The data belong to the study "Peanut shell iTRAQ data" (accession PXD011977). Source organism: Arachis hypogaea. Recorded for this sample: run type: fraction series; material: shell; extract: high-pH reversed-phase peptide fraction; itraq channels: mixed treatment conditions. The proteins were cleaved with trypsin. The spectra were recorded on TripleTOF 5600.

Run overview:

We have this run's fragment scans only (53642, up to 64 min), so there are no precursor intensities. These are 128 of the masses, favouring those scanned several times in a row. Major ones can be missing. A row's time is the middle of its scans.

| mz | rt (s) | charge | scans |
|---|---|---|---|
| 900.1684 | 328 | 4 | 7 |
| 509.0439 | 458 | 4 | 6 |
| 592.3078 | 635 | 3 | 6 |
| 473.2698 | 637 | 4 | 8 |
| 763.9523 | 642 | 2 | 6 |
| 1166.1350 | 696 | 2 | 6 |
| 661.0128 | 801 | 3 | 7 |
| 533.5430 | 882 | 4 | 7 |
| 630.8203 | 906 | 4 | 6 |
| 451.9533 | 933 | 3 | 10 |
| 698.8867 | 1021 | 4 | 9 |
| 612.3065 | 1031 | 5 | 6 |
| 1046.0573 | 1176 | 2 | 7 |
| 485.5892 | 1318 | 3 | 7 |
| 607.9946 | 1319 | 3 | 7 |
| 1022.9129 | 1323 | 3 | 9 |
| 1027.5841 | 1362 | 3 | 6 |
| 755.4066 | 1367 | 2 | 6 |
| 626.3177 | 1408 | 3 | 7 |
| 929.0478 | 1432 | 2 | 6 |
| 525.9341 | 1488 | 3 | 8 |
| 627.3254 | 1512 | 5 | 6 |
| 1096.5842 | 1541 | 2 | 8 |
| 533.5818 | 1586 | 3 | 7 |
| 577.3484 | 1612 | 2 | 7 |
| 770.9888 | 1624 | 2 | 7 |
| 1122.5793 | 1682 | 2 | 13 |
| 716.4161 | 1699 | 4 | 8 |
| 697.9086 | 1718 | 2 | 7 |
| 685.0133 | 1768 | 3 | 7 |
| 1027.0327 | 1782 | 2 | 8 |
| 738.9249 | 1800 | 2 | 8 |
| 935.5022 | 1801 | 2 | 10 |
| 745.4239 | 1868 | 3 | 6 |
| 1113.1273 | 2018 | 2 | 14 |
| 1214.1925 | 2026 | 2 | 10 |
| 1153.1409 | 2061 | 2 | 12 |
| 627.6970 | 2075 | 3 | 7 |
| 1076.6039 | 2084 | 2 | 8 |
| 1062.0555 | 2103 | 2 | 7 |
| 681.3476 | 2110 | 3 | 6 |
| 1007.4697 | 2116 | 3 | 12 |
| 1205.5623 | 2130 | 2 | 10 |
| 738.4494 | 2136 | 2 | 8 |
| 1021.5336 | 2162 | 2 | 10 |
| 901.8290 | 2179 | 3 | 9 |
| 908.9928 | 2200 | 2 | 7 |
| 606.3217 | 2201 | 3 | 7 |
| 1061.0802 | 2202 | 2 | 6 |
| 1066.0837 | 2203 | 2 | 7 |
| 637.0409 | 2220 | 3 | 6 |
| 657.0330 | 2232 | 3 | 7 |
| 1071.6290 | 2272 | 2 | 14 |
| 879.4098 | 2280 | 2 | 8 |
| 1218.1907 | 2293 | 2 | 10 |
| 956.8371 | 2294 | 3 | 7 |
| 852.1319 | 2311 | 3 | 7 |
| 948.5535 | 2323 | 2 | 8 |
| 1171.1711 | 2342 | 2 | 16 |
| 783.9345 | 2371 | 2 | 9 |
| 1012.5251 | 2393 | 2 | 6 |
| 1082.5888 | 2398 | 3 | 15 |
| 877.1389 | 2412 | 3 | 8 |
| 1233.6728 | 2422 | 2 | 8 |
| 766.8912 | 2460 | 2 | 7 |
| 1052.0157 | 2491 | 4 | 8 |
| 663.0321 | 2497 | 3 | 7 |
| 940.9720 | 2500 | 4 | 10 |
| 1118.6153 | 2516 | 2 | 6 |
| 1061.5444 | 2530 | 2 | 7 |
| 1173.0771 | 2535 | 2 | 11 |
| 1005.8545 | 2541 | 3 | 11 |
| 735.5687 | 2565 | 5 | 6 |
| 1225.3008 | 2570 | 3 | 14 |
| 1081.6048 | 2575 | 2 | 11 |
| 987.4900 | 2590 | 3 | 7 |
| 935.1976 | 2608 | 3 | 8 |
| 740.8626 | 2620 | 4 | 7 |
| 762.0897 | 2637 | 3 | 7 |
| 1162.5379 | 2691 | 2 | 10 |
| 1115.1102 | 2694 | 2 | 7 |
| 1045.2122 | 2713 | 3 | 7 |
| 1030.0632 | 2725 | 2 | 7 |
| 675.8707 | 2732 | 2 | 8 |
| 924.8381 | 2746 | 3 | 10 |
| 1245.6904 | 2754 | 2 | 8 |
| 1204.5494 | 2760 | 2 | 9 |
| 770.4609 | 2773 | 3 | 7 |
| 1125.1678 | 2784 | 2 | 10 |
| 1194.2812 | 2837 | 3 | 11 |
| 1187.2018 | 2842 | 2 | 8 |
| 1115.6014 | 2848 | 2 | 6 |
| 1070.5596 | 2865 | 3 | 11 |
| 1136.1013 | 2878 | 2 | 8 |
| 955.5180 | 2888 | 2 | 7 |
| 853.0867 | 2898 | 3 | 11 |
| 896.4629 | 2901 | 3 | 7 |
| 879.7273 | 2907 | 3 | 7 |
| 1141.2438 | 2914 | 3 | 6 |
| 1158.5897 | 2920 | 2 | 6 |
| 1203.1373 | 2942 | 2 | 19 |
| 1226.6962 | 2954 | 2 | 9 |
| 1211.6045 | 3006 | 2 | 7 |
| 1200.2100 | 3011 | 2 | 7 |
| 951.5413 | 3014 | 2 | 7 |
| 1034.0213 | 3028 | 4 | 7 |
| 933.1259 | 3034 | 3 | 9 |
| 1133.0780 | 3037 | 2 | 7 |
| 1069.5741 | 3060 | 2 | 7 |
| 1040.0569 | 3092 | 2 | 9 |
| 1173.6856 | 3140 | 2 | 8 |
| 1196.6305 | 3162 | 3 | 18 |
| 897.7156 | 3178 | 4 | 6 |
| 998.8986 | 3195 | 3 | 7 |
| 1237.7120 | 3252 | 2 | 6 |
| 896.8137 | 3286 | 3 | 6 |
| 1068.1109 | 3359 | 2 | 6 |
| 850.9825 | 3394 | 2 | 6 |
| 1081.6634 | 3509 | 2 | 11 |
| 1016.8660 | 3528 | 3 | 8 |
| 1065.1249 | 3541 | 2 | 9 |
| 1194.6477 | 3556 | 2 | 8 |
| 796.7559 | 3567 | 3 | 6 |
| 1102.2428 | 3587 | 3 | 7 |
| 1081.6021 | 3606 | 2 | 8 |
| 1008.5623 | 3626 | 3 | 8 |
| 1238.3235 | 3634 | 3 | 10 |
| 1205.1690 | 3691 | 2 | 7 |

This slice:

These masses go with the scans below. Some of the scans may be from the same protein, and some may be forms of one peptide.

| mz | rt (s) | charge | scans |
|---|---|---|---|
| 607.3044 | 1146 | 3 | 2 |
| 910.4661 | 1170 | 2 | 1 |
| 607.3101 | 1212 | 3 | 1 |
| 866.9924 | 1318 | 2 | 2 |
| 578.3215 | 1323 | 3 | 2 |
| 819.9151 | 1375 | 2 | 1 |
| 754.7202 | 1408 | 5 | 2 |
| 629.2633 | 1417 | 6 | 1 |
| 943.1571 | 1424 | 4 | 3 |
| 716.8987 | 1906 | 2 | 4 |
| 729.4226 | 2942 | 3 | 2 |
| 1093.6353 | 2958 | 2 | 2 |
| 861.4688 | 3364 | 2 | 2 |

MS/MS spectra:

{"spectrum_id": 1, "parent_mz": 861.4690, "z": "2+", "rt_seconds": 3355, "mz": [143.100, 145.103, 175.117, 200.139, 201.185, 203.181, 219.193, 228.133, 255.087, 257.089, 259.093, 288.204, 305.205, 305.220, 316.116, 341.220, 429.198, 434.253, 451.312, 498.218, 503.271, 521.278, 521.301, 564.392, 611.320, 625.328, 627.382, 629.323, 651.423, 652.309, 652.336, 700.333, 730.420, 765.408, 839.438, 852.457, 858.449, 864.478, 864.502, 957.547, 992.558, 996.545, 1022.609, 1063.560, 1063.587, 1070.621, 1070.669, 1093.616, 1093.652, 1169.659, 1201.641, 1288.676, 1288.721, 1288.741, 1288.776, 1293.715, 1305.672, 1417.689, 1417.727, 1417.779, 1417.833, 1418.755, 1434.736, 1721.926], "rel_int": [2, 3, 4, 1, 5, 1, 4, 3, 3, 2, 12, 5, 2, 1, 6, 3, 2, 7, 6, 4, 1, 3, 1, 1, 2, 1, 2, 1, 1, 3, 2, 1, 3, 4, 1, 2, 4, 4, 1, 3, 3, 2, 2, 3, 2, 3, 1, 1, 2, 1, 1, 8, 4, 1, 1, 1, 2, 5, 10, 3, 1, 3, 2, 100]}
Interpreted peaks: 175.117 y1; 288.204 y2; 341.220 internal LVQ; 434.253 b1; 503.271 b2-H2O; 521.278 b2; 652.336 b3; 730.420 y6; 765.408 b4; 852.457 p-H2O 2+; 864.478 b5; 957.547 y8; 992.558 b6; 1063.587 b7; 1070.621 y9; 1201.641 y10; 1288.676 y11; 1417.727 b10-NH3; 1434.736 b10; 1721.926 p
Matches:
1. (+304.21)-ESMLVQALEELR (prob. 99%)

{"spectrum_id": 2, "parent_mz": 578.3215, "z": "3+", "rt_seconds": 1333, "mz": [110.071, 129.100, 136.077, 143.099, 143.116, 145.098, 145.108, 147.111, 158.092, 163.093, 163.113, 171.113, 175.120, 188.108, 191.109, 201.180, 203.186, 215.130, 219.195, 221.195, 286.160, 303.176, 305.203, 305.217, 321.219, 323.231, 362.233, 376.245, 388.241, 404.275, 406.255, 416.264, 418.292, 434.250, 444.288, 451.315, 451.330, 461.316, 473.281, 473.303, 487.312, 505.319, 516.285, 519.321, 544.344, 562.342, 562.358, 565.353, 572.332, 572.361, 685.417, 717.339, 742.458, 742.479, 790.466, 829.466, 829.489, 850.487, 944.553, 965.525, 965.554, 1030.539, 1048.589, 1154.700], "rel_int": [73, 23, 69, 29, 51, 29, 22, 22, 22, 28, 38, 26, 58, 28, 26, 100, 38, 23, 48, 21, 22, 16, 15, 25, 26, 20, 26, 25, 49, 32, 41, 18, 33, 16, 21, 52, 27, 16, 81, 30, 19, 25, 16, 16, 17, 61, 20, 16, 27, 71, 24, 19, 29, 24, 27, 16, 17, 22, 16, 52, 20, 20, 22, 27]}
Interpreted peaks: 158.092 y1-NH3; 175.120 y1; 303.176 y2; 406.255 b1; 416.264 y3; 473.281 y4; 487.312 b2-H2O; 505.319 b2; 544.344 b3-H2O; 562.358 b3; 572.332 p-H2O 3+; 572.361 y5; 742.458 y7; 790.466 b5; 829.489 y8; 1030.539 b8-H2O
Matches:
1. (+304.21)-TVGLDNSGLVGLQR (prob. 99%)

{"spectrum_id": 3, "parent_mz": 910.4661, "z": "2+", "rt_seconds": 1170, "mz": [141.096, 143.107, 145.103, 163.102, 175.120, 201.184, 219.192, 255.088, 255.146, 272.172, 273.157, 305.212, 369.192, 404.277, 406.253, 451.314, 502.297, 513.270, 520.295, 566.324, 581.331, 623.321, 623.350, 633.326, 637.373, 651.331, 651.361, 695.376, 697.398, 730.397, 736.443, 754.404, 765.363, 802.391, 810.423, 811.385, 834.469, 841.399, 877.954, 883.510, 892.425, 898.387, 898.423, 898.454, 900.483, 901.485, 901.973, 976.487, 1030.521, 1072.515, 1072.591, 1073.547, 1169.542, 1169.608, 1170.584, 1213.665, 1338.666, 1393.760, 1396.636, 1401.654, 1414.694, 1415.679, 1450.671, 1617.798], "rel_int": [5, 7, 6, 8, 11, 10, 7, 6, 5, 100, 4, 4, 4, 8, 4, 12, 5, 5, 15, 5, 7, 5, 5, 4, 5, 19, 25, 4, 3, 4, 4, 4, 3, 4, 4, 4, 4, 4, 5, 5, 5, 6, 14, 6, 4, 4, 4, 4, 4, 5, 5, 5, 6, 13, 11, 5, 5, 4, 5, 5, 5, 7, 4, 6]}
Interpreted peaks: 175.120 y1; 255.146 y2-NH3; 272.172 y2; 305.212 whole tag; 369.192 y3-H2O; 406.253 b1; 502.297 b2-H2O; 520.295 b2; 623.350 a3; 633.326 b3-H2O; 651.331 b3; 730.397 b4-H2O; 901.973 p-NH3 2+; 1169.608 y11; 1414.694 y13
Matches:
1. (+304.21)-TNMPPGPFISSDPR (prob. 90%)

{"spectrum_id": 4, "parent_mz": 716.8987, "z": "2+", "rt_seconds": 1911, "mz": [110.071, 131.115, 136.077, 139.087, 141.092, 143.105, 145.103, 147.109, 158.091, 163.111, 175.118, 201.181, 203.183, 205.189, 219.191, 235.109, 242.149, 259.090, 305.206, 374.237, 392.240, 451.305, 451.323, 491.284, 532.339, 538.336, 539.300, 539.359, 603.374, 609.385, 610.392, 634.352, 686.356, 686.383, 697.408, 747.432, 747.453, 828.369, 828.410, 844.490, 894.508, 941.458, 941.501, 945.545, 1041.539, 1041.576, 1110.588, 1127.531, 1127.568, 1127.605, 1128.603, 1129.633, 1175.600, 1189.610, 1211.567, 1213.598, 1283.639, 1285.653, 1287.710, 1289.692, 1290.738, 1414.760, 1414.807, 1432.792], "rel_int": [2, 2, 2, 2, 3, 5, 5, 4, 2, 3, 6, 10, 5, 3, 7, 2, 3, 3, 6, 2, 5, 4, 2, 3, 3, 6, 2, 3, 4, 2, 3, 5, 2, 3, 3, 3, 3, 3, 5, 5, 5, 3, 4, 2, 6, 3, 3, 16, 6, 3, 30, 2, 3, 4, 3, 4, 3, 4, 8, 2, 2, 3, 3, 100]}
Interpreted peaks: 158.091 y1-NH3; 175.118 y1; 392.240 b1; 634.352 y6; 686.383 b3; 747.432 y7; 894.508 y8; 1041.576 y9
Matches:
1. (+304.21)-SFFISTIASR (prob. 90%)

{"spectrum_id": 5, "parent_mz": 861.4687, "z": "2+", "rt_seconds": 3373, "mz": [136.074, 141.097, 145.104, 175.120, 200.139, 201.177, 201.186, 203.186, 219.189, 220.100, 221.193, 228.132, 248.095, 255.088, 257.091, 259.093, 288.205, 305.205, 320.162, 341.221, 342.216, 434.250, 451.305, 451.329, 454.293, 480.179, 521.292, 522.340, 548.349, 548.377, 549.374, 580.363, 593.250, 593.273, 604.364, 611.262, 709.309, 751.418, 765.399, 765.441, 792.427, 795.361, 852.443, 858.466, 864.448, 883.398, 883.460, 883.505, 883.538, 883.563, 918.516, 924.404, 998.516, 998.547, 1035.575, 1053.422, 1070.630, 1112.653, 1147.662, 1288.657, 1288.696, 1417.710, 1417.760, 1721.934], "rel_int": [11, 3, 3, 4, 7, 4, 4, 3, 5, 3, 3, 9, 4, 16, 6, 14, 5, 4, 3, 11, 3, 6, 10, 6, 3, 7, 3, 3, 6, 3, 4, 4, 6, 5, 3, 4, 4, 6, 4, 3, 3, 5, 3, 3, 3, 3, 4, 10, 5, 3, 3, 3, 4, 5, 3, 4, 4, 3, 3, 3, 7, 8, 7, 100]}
Same precursor as scan 1 and at about the same time. Shared peaks include scan 1's b1, b2, b4, y1, y2, y9 and y11.
Interpreted peaks: 175.120 y1; 288.205 y2; 434.250 b1; 521.292 b2; 765.399 b4; 858.466 y7; 1070.630 y9; 1288.657 b9-NH3; 1288.696 y11; 1417.710 b10-NH3
Matches:
1. (+304.21)-ESMLVQALEELR (prob. 90%)

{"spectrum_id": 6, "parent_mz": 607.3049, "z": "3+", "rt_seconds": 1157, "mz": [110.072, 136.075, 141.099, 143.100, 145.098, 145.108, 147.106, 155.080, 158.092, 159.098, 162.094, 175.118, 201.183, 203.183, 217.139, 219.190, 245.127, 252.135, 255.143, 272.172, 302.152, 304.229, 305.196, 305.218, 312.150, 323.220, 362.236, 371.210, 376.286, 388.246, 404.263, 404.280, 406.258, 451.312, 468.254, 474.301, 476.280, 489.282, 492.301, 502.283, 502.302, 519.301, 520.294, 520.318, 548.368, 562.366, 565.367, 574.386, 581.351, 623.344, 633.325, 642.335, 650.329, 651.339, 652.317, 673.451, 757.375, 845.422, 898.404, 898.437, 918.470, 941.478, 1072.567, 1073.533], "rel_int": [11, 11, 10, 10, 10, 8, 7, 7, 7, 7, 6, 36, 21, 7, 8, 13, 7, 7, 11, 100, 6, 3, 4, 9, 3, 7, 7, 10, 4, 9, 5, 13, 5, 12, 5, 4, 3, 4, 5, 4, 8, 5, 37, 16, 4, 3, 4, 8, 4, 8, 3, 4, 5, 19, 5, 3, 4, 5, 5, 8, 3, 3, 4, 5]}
The same neutral mass as scan 3, at another charge and at about the same time. Shared peaks include that scan's b1, b2, b3, y1 and y2.
Interpreted peaks: 155.080 internal PG; 158.092 y1-NH3; 175.118 y1; 245.127 internal PF; 255.143 y2-NH3; 272.172 y2; 406.258 b1; 492.301 a2; 502.302 b2-H2O; 520.294 b2; 623.344 a3; 633.325 b3-H2O; 651.339 b3; 918.470 y8
Matches:
1. (+304.21)-TNMPPGPFISSDPR (prob. 90%)

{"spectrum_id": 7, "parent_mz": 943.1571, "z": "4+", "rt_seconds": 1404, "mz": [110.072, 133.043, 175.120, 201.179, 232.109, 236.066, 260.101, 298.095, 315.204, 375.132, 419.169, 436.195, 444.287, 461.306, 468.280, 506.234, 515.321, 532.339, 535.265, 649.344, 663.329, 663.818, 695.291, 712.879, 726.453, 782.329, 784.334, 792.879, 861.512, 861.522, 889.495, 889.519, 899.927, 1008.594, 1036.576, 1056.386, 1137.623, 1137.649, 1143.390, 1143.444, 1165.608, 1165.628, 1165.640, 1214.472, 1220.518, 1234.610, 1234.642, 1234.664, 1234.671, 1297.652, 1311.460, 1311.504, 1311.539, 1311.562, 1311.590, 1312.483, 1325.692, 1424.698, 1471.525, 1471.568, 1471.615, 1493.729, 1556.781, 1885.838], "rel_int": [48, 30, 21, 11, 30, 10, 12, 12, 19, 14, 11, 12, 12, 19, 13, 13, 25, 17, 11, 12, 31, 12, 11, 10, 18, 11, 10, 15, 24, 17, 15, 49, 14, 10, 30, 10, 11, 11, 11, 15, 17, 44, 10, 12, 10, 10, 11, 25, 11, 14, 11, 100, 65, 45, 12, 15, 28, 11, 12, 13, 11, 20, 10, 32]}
Interpreted peaks: 110.072 immonium H; 133.043 immonium C(cam); 175.120 y1; 298.095 internal HC(+57.02); 315.204 b3 2+; 375.132 internal C(+57.02)VD; 419.169 y3-NH3; 436.195 y3; 461.306 b1; 515.321 b2-NH3; 535.265 y4; 663.329 b8 2+; 695.291 y5; 712.879 b9 2+; 726.453 b4; 782.329 y6; 792.879 b10 2+; 861.522 a5; 889.519 b5; 899.927 b12 2+; 1008.594 a6; 1036.576 b6; 1056.386 y8; 1143.444 y9; 1165.628 b7; 1214.472 y10; 1311.539 y11; 1471.568 y12
Matches:
1. (+304.21)-RAPPYFEC(+57.02)VC(+57.02)VDTFDHC(+57.02)PASC(+57.02)NSC(+57.02)VC(+57.02)TR (prob. 99%)

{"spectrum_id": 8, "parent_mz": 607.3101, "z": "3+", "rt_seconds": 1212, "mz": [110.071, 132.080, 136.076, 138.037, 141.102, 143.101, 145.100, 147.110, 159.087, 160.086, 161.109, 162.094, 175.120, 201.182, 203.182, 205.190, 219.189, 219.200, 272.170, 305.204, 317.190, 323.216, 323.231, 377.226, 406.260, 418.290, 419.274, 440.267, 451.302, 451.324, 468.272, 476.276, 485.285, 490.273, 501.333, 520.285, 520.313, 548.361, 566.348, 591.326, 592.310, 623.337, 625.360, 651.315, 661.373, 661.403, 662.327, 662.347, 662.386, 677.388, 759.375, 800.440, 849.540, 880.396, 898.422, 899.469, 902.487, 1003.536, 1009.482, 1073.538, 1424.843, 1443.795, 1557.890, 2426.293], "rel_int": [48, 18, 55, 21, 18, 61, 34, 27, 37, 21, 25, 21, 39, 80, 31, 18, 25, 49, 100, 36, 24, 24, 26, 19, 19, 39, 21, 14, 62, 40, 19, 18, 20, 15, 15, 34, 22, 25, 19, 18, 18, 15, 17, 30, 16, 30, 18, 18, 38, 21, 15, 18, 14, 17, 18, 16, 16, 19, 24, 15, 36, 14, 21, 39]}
The same neutral mass as scan 3, at another charge. The peaks in common include scan 3's b1, y1 and y2.
Interpreted peaks: 175.120 y1; 272.170 y2; 406.260 b1; 520.313 b2; 623.337 a3; 902.487 b6
Matches:
1. (+304.21)-TNMPPGPFISSDPR (prob. 90%)

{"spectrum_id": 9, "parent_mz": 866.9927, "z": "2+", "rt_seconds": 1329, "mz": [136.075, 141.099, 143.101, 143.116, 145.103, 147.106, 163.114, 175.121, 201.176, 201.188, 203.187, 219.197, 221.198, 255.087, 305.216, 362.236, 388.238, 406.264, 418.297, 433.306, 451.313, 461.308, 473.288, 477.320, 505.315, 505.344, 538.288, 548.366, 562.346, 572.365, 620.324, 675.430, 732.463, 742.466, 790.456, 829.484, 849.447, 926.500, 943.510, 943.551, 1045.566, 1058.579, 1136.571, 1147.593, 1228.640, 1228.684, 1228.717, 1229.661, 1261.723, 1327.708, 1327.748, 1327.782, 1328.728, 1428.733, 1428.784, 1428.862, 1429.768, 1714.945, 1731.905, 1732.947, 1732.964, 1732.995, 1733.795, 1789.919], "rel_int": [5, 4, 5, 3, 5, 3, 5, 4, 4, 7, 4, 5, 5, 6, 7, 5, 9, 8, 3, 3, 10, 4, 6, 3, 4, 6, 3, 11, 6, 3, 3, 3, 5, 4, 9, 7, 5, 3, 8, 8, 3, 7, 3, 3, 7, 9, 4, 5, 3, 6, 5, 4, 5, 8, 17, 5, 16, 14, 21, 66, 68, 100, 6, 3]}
Same neutral mass as scan 2, in a different charge state and at about the same time. Shared peaks include that scan's b1, b3, b5, y1, y4, y5, y7 and y8.
Interpreted peaks: 175.121 y1; 305.216 whole tag; 406.264 b1; 473.288 y4; 505.344 b2; 562.346 b3; 572.365 y5; 675.430 b4; 742.466 y7; 790.456 b5; 829.484 y8; 926.500 y9-NH3; 943.551 y9; 1058.579 y10; 1228.684 y12; 1327.748 y13; 1732.995 p
Matches:
1. (+304.21)-TVGLDNSGLVGLQR (prob. 90%)

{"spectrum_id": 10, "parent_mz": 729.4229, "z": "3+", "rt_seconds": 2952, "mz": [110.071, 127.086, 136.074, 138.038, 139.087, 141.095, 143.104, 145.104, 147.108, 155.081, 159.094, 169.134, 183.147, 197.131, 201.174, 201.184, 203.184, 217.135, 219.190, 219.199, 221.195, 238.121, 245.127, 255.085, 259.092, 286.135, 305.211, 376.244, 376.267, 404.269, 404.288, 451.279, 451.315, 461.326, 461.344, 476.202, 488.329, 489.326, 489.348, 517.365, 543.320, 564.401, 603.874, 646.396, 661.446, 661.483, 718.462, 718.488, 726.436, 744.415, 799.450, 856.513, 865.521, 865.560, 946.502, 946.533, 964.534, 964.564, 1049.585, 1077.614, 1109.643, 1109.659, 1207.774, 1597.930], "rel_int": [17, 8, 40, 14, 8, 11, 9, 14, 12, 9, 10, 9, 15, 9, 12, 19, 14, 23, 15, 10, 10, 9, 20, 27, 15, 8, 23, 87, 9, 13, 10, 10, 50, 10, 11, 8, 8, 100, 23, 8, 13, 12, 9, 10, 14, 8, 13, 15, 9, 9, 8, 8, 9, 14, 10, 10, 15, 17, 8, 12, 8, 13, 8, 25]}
Interpreted peaks: 136.074 immonium Y; 305.211 whole tag; 376.244 b1; 451.315 y1; 461.344 a2; 489.326 b2; 564.401 y2; 661.446 y3; 718.488 y4; 726.436 b5-H2O; 865.560 y5; 946.533 b7-H2O; 964.534 b7; 1077.614 b8; 1109.659 y7
Matches:
1. (+304.21)-AIPGTYGLPFFGPIK(+304.21) (prob. 99%)

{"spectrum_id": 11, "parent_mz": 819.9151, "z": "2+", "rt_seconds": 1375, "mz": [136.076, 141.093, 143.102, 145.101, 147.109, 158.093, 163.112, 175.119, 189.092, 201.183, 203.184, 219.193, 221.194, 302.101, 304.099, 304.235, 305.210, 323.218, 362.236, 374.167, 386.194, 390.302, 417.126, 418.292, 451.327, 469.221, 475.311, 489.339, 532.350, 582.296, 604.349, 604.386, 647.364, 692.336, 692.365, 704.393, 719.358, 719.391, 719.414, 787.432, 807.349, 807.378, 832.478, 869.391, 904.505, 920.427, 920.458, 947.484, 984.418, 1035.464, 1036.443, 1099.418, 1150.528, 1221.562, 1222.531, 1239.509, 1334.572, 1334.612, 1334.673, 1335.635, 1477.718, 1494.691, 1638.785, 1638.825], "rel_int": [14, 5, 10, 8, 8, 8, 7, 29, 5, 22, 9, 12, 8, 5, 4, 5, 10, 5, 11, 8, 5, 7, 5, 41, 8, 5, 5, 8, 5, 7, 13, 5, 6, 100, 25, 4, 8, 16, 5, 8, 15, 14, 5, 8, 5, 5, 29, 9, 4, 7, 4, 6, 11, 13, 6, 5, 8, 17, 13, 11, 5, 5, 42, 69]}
Interpreted peaks: 158.093 y1-NH3; 175.119 y1; 302.101 internal ADD; 304.099 internal N(+0.98)GM; 374.167 y3-NH3; 390.302 a1; 418.292 b1; 489.339 b2; 604.349 b3; 692.336 y6; 719.391 b4; 807.378 y7; 832.478 b5; 920.458 y8; 947.484 b6; 1035.464 y9; 1221.562 y11; 1638.825 p
Matches:
1. (+304.21)-LADDIN(+0.98)GMISER (prob. 99%)

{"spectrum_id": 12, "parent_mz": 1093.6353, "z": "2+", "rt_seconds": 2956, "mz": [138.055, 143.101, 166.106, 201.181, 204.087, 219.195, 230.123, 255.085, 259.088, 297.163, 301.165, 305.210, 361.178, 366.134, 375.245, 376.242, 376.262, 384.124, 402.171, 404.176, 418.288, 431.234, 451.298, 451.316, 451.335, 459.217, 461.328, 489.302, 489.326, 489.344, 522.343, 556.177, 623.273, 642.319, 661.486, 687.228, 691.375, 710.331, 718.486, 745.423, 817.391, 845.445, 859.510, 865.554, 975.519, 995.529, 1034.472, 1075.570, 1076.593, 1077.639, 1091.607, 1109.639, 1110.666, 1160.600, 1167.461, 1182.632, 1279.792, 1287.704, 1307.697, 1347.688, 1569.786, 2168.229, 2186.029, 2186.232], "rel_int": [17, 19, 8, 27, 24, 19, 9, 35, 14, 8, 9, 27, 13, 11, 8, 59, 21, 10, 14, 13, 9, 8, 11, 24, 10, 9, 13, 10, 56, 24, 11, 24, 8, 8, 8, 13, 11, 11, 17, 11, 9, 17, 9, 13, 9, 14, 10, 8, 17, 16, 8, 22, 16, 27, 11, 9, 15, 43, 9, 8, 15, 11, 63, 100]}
The same neutral mass as scan 10, in a different charge state and at about the same time. Shared peaks include scan 10's b1, b2, y1, y4 and y5.
Interpreted peaks: 376.242 b1; 451.316 y1; 489.326 b2; 718.486 y4; 865.554 y5; 1077.639 b8; 1279.792 y9
Matches:
1. (+304.21)-AIPGTYGLPFFGPIK(+304.21) (prob. 99%)

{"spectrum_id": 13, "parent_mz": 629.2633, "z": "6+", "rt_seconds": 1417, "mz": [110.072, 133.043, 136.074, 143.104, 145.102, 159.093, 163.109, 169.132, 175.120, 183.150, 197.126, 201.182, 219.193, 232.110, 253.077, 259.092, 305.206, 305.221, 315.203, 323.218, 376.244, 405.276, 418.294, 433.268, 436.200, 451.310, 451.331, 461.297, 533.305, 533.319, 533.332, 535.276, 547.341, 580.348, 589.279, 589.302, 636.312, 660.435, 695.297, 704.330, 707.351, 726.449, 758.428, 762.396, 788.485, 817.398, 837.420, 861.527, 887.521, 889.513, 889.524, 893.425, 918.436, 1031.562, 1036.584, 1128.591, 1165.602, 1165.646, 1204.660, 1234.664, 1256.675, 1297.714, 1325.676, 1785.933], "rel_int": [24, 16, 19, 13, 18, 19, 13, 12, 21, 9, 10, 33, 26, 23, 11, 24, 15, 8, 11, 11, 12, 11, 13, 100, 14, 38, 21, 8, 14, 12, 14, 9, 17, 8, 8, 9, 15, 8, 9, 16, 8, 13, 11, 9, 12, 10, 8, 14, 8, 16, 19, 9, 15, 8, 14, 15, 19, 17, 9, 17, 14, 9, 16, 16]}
Interpreted peaks: 110.072 immonium H; 133.043 immonium C(cam); 136.074 immonium Y; 175.120 y1; 315.203 b3 2+; 436.200 y3; 535.276 y4; 695.297 y5; 726.449 b4; 861.527 a5; 889.524 b5; 1036.584 b6; 1165.646 b7; 1325.676 b8
Matches:
1. (+304.21)-RAPPYFEC(+57.02)VC(+57.02)VDTFDHC(+57.02)PASC(+57.02)NSC(+57.02)VC(+57.02)TR isolated at M+1 (prob. 70%)
2. (+304.21)-RAPPYFEC(+57.02)VC(+57.02)VDTFDHC(+57.02)PASC(+57.02)N(+0.98)SC(+57.02)VC(+57.02)TR (prob. 20%)
The 1 Da shift has two readings: isotope or deamidation.

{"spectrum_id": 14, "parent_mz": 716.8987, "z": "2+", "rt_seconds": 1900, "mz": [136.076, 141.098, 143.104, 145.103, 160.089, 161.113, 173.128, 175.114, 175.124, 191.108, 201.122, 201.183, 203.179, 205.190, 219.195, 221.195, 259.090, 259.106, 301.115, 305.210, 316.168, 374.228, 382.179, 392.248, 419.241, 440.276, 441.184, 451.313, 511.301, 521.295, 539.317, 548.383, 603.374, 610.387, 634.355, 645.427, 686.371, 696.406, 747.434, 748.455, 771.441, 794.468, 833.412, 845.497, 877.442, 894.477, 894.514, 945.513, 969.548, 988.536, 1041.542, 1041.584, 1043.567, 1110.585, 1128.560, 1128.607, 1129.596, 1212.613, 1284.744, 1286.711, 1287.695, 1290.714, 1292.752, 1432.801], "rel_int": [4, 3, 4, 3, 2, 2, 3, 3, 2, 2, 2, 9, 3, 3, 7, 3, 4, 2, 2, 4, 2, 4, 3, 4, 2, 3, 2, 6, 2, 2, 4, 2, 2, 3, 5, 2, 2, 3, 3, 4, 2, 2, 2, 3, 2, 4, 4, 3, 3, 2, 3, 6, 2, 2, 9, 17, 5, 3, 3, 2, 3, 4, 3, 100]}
The same precursor as scan 4 and at about the same time. Recurring here: scan 4's b1, y1, y6, y7, y8 and y9.
Interpreted peaks: 175.124 y1; 316.168 y3-NH3; 374.228 y7 2+; 392.248 b1; 521.295 y9 2+; 539.317 b2; 634.355 y6; 747.434 y7; 894.514 y8; 969.548 b6-H2O; 1041.584 y9
Matches:
1. (+304.21)-SFFISTIASR (prob. 90%)

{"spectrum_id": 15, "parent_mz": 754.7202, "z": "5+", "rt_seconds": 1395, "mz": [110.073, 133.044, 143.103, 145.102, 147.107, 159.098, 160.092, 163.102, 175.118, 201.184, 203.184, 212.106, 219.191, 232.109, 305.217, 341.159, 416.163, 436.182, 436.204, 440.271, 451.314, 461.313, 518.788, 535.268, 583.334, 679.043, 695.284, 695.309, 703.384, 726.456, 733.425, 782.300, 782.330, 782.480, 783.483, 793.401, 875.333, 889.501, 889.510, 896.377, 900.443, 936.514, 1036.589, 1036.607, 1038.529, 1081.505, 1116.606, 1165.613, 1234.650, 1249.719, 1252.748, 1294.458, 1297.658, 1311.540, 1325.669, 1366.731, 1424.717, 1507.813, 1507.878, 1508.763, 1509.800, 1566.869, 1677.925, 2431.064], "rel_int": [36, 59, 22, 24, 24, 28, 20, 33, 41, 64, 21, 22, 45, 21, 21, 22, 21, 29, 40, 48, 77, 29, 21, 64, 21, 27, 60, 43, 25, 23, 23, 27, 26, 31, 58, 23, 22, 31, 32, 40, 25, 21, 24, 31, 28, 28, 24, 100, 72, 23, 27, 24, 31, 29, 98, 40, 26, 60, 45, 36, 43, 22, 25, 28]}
Same neutral mass as scan 7, at another charge and at about the same time. Recurring here: that scan's b6, b7, y1, y3, y4, y5, y6 and y11.
Interpreted peaks: 110.073 immonium H; 133.044 immonium C(cam); 175.118 y1; 416.163 internal C(+57.02)PAS; 436.204 y3; 461.313 b1; 518.788 b6 2+; 535.268 y4; 695.284 y5; 726.456 b4; 782.330 y6; 889.510 b5; 896.377 y7; 1036.589 b6; 1081.505 b15 2+; 1165.613 b7; 1294.458 y21-NH3 2+; 1311.540 y11; 1325.669 b8; 1424.717 b9
Matches:
1. (+304.21)-RAPPYFEC(+57.02)VC(+57.02)VDTFDHC(+57.02)PASC(+57.02)NSC(+57.02)VC(+57.02)TR (prob. 99%)

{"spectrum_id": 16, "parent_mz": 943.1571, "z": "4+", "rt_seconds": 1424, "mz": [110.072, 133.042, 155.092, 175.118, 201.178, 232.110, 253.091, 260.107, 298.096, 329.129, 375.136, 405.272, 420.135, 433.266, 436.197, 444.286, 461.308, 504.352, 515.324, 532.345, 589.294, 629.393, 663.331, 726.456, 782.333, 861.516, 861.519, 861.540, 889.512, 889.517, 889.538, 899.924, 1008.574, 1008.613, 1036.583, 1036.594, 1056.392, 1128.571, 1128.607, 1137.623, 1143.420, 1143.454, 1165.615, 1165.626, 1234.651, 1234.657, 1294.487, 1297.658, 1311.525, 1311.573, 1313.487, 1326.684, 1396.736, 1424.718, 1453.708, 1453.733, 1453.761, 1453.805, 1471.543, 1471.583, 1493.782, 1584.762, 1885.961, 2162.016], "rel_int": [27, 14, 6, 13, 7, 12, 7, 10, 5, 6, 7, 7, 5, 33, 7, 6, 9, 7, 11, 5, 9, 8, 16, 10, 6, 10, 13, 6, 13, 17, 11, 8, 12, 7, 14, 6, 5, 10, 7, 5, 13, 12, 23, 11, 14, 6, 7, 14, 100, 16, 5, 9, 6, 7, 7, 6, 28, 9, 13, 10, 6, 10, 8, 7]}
Same precursor as scan 7 and at about the same time. The peaks in common include that scan's b12 2+, y1, y3, y6, y8, y9, y11 and y12.
Interpreted peaks: 110.072 immonium H; 133.042 immonium C(cam); 175.118 y1; 232.110 internal C(+57.02)V-CO; 253.091 internal DH; 260.107 internal C(+57.02)V; 298.096 internal HC(+57.02); 420.135 internal C(+57.02)VC(+57.02); 436.197 y3; 461.308 b1; 504.352 a2; 515.324 b2-NH3; 532.345 b2; 629.393 b3; 663.331 b8 2+; 726.456 b4; 782.333 y6; 861.519 a5; 889.517 b5; 899.924 b12 2+; 1036.583 b6; 1056.392 y8; 1137.623 a7; 1143.420 y9; 1165.626 b7; 1294.487 y11-NH3; 1311.525 y11; 1396.736 a9; 1424.718 b9; 1471.543 y12; 1584.762 b10; 2162.016 b15
Matches:
1. (+304.21)-RAPPYFEC(+57.02)VC(+57.02)VDTFDHC(+57.02)PASC(+57.02)NSC(+57.02)VC(+57.02)TR (prob. 99%)

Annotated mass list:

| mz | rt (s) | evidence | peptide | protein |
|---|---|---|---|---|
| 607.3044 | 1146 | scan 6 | (+304.21)-TNMPPGPFISSDPR | Allene oxide synthase (A0A445B0S3) |
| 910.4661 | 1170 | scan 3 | (+304.21)-TNMPPGPFISSDPR | Allene oxide synthase (A0A445B0S3) |
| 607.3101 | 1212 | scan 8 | (+304.21)-TNMPPGPFISSDPR | Allene oxide synthase (A0A445B0S3) |
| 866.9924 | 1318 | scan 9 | (+304.21)-TVGLDNSGLVGLQR | t-SNARE coiled-coil homology domain-containing protein (A0A445EWR8) |
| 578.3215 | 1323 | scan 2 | (+304.21)-TVGLDNSGLVGLQR | t-SNARE coiled-coil homology domain-containing protein (A0A445EWR8) |
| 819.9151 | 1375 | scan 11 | (+304.21)-LADDIN(+0.98)GMISER | t-SNARE coiled-coil homology domain-containing protein (A0A445EWR8) |
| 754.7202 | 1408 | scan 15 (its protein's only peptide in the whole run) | (+304.21)-RAPPYFEC(+57.02)VC(+57.02)VDTFDHC(+57.02)PASC(+57.02)NSC(+57.02)VC(+57.02)TR | Bowman-Birk type proteinase inhibitor A-II (P01066) (rests on one peptide) |
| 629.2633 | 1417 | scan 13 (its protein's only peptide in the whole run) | (+304.21)-RAPPYFEC(+57.02)VC(+57.02)VDTFDHC(+57.02)PASC(+57.02)NSC(+57.02)VC(+57.02)TR isolated at M+1 (uncertain) | Bowman-Birk type proteinase inhibitor A-II (P01066) (rests on one peptide) |
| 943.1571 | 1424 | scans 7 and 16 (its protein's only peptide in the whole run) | (+304.21)-RAPPYFEC(+57.02)VC(+57.02)VDTFDHC(+57.02)PASC(+57.02)NSC(+57.02)VC(+57.02)TR | Bowman-Birk type proteinase inhibitor A-II (P01066) (rests on one peptide) |
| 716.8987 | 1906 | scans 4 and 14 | (+304.21)-SFFISTIASR | a variant or close relative of Allene oxide synthase (A0A445B0S3) |
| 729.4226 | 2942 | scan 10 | (+304.21)-AIPGTYGLPFFGPIK(+304.21) | Allene oxide synthase (A0A445B0S3) |
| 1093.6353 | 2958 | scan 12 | (+304.21)-AIPGTYGLPFFGPIK(+304.21) | Allene oxide synthase (A0A445B0S3) |
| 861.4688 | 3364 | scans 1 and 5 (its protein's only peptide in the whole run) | (+304.21)-ESMLVQALEELR | TATA element modulatory factor 1 TATA binding domain-containing protein (A0A445CIF7) (rests on one peptide) |

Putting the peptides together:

- Scans 2, 9 and 11: 2 peptides of t-SNARE coiled-coil homology domain-containing protein (Ahy_A01g004673, A0A445EWR8). These scans cover residues 30-41 and 132-145 of its 241 residues.
- Scans 3, 4, 6, 8, 10, 12 and 14: 3 peptides of Allene oxide synthase (Ahy_A10g046823, A0A445B0S3) or of its close relatives.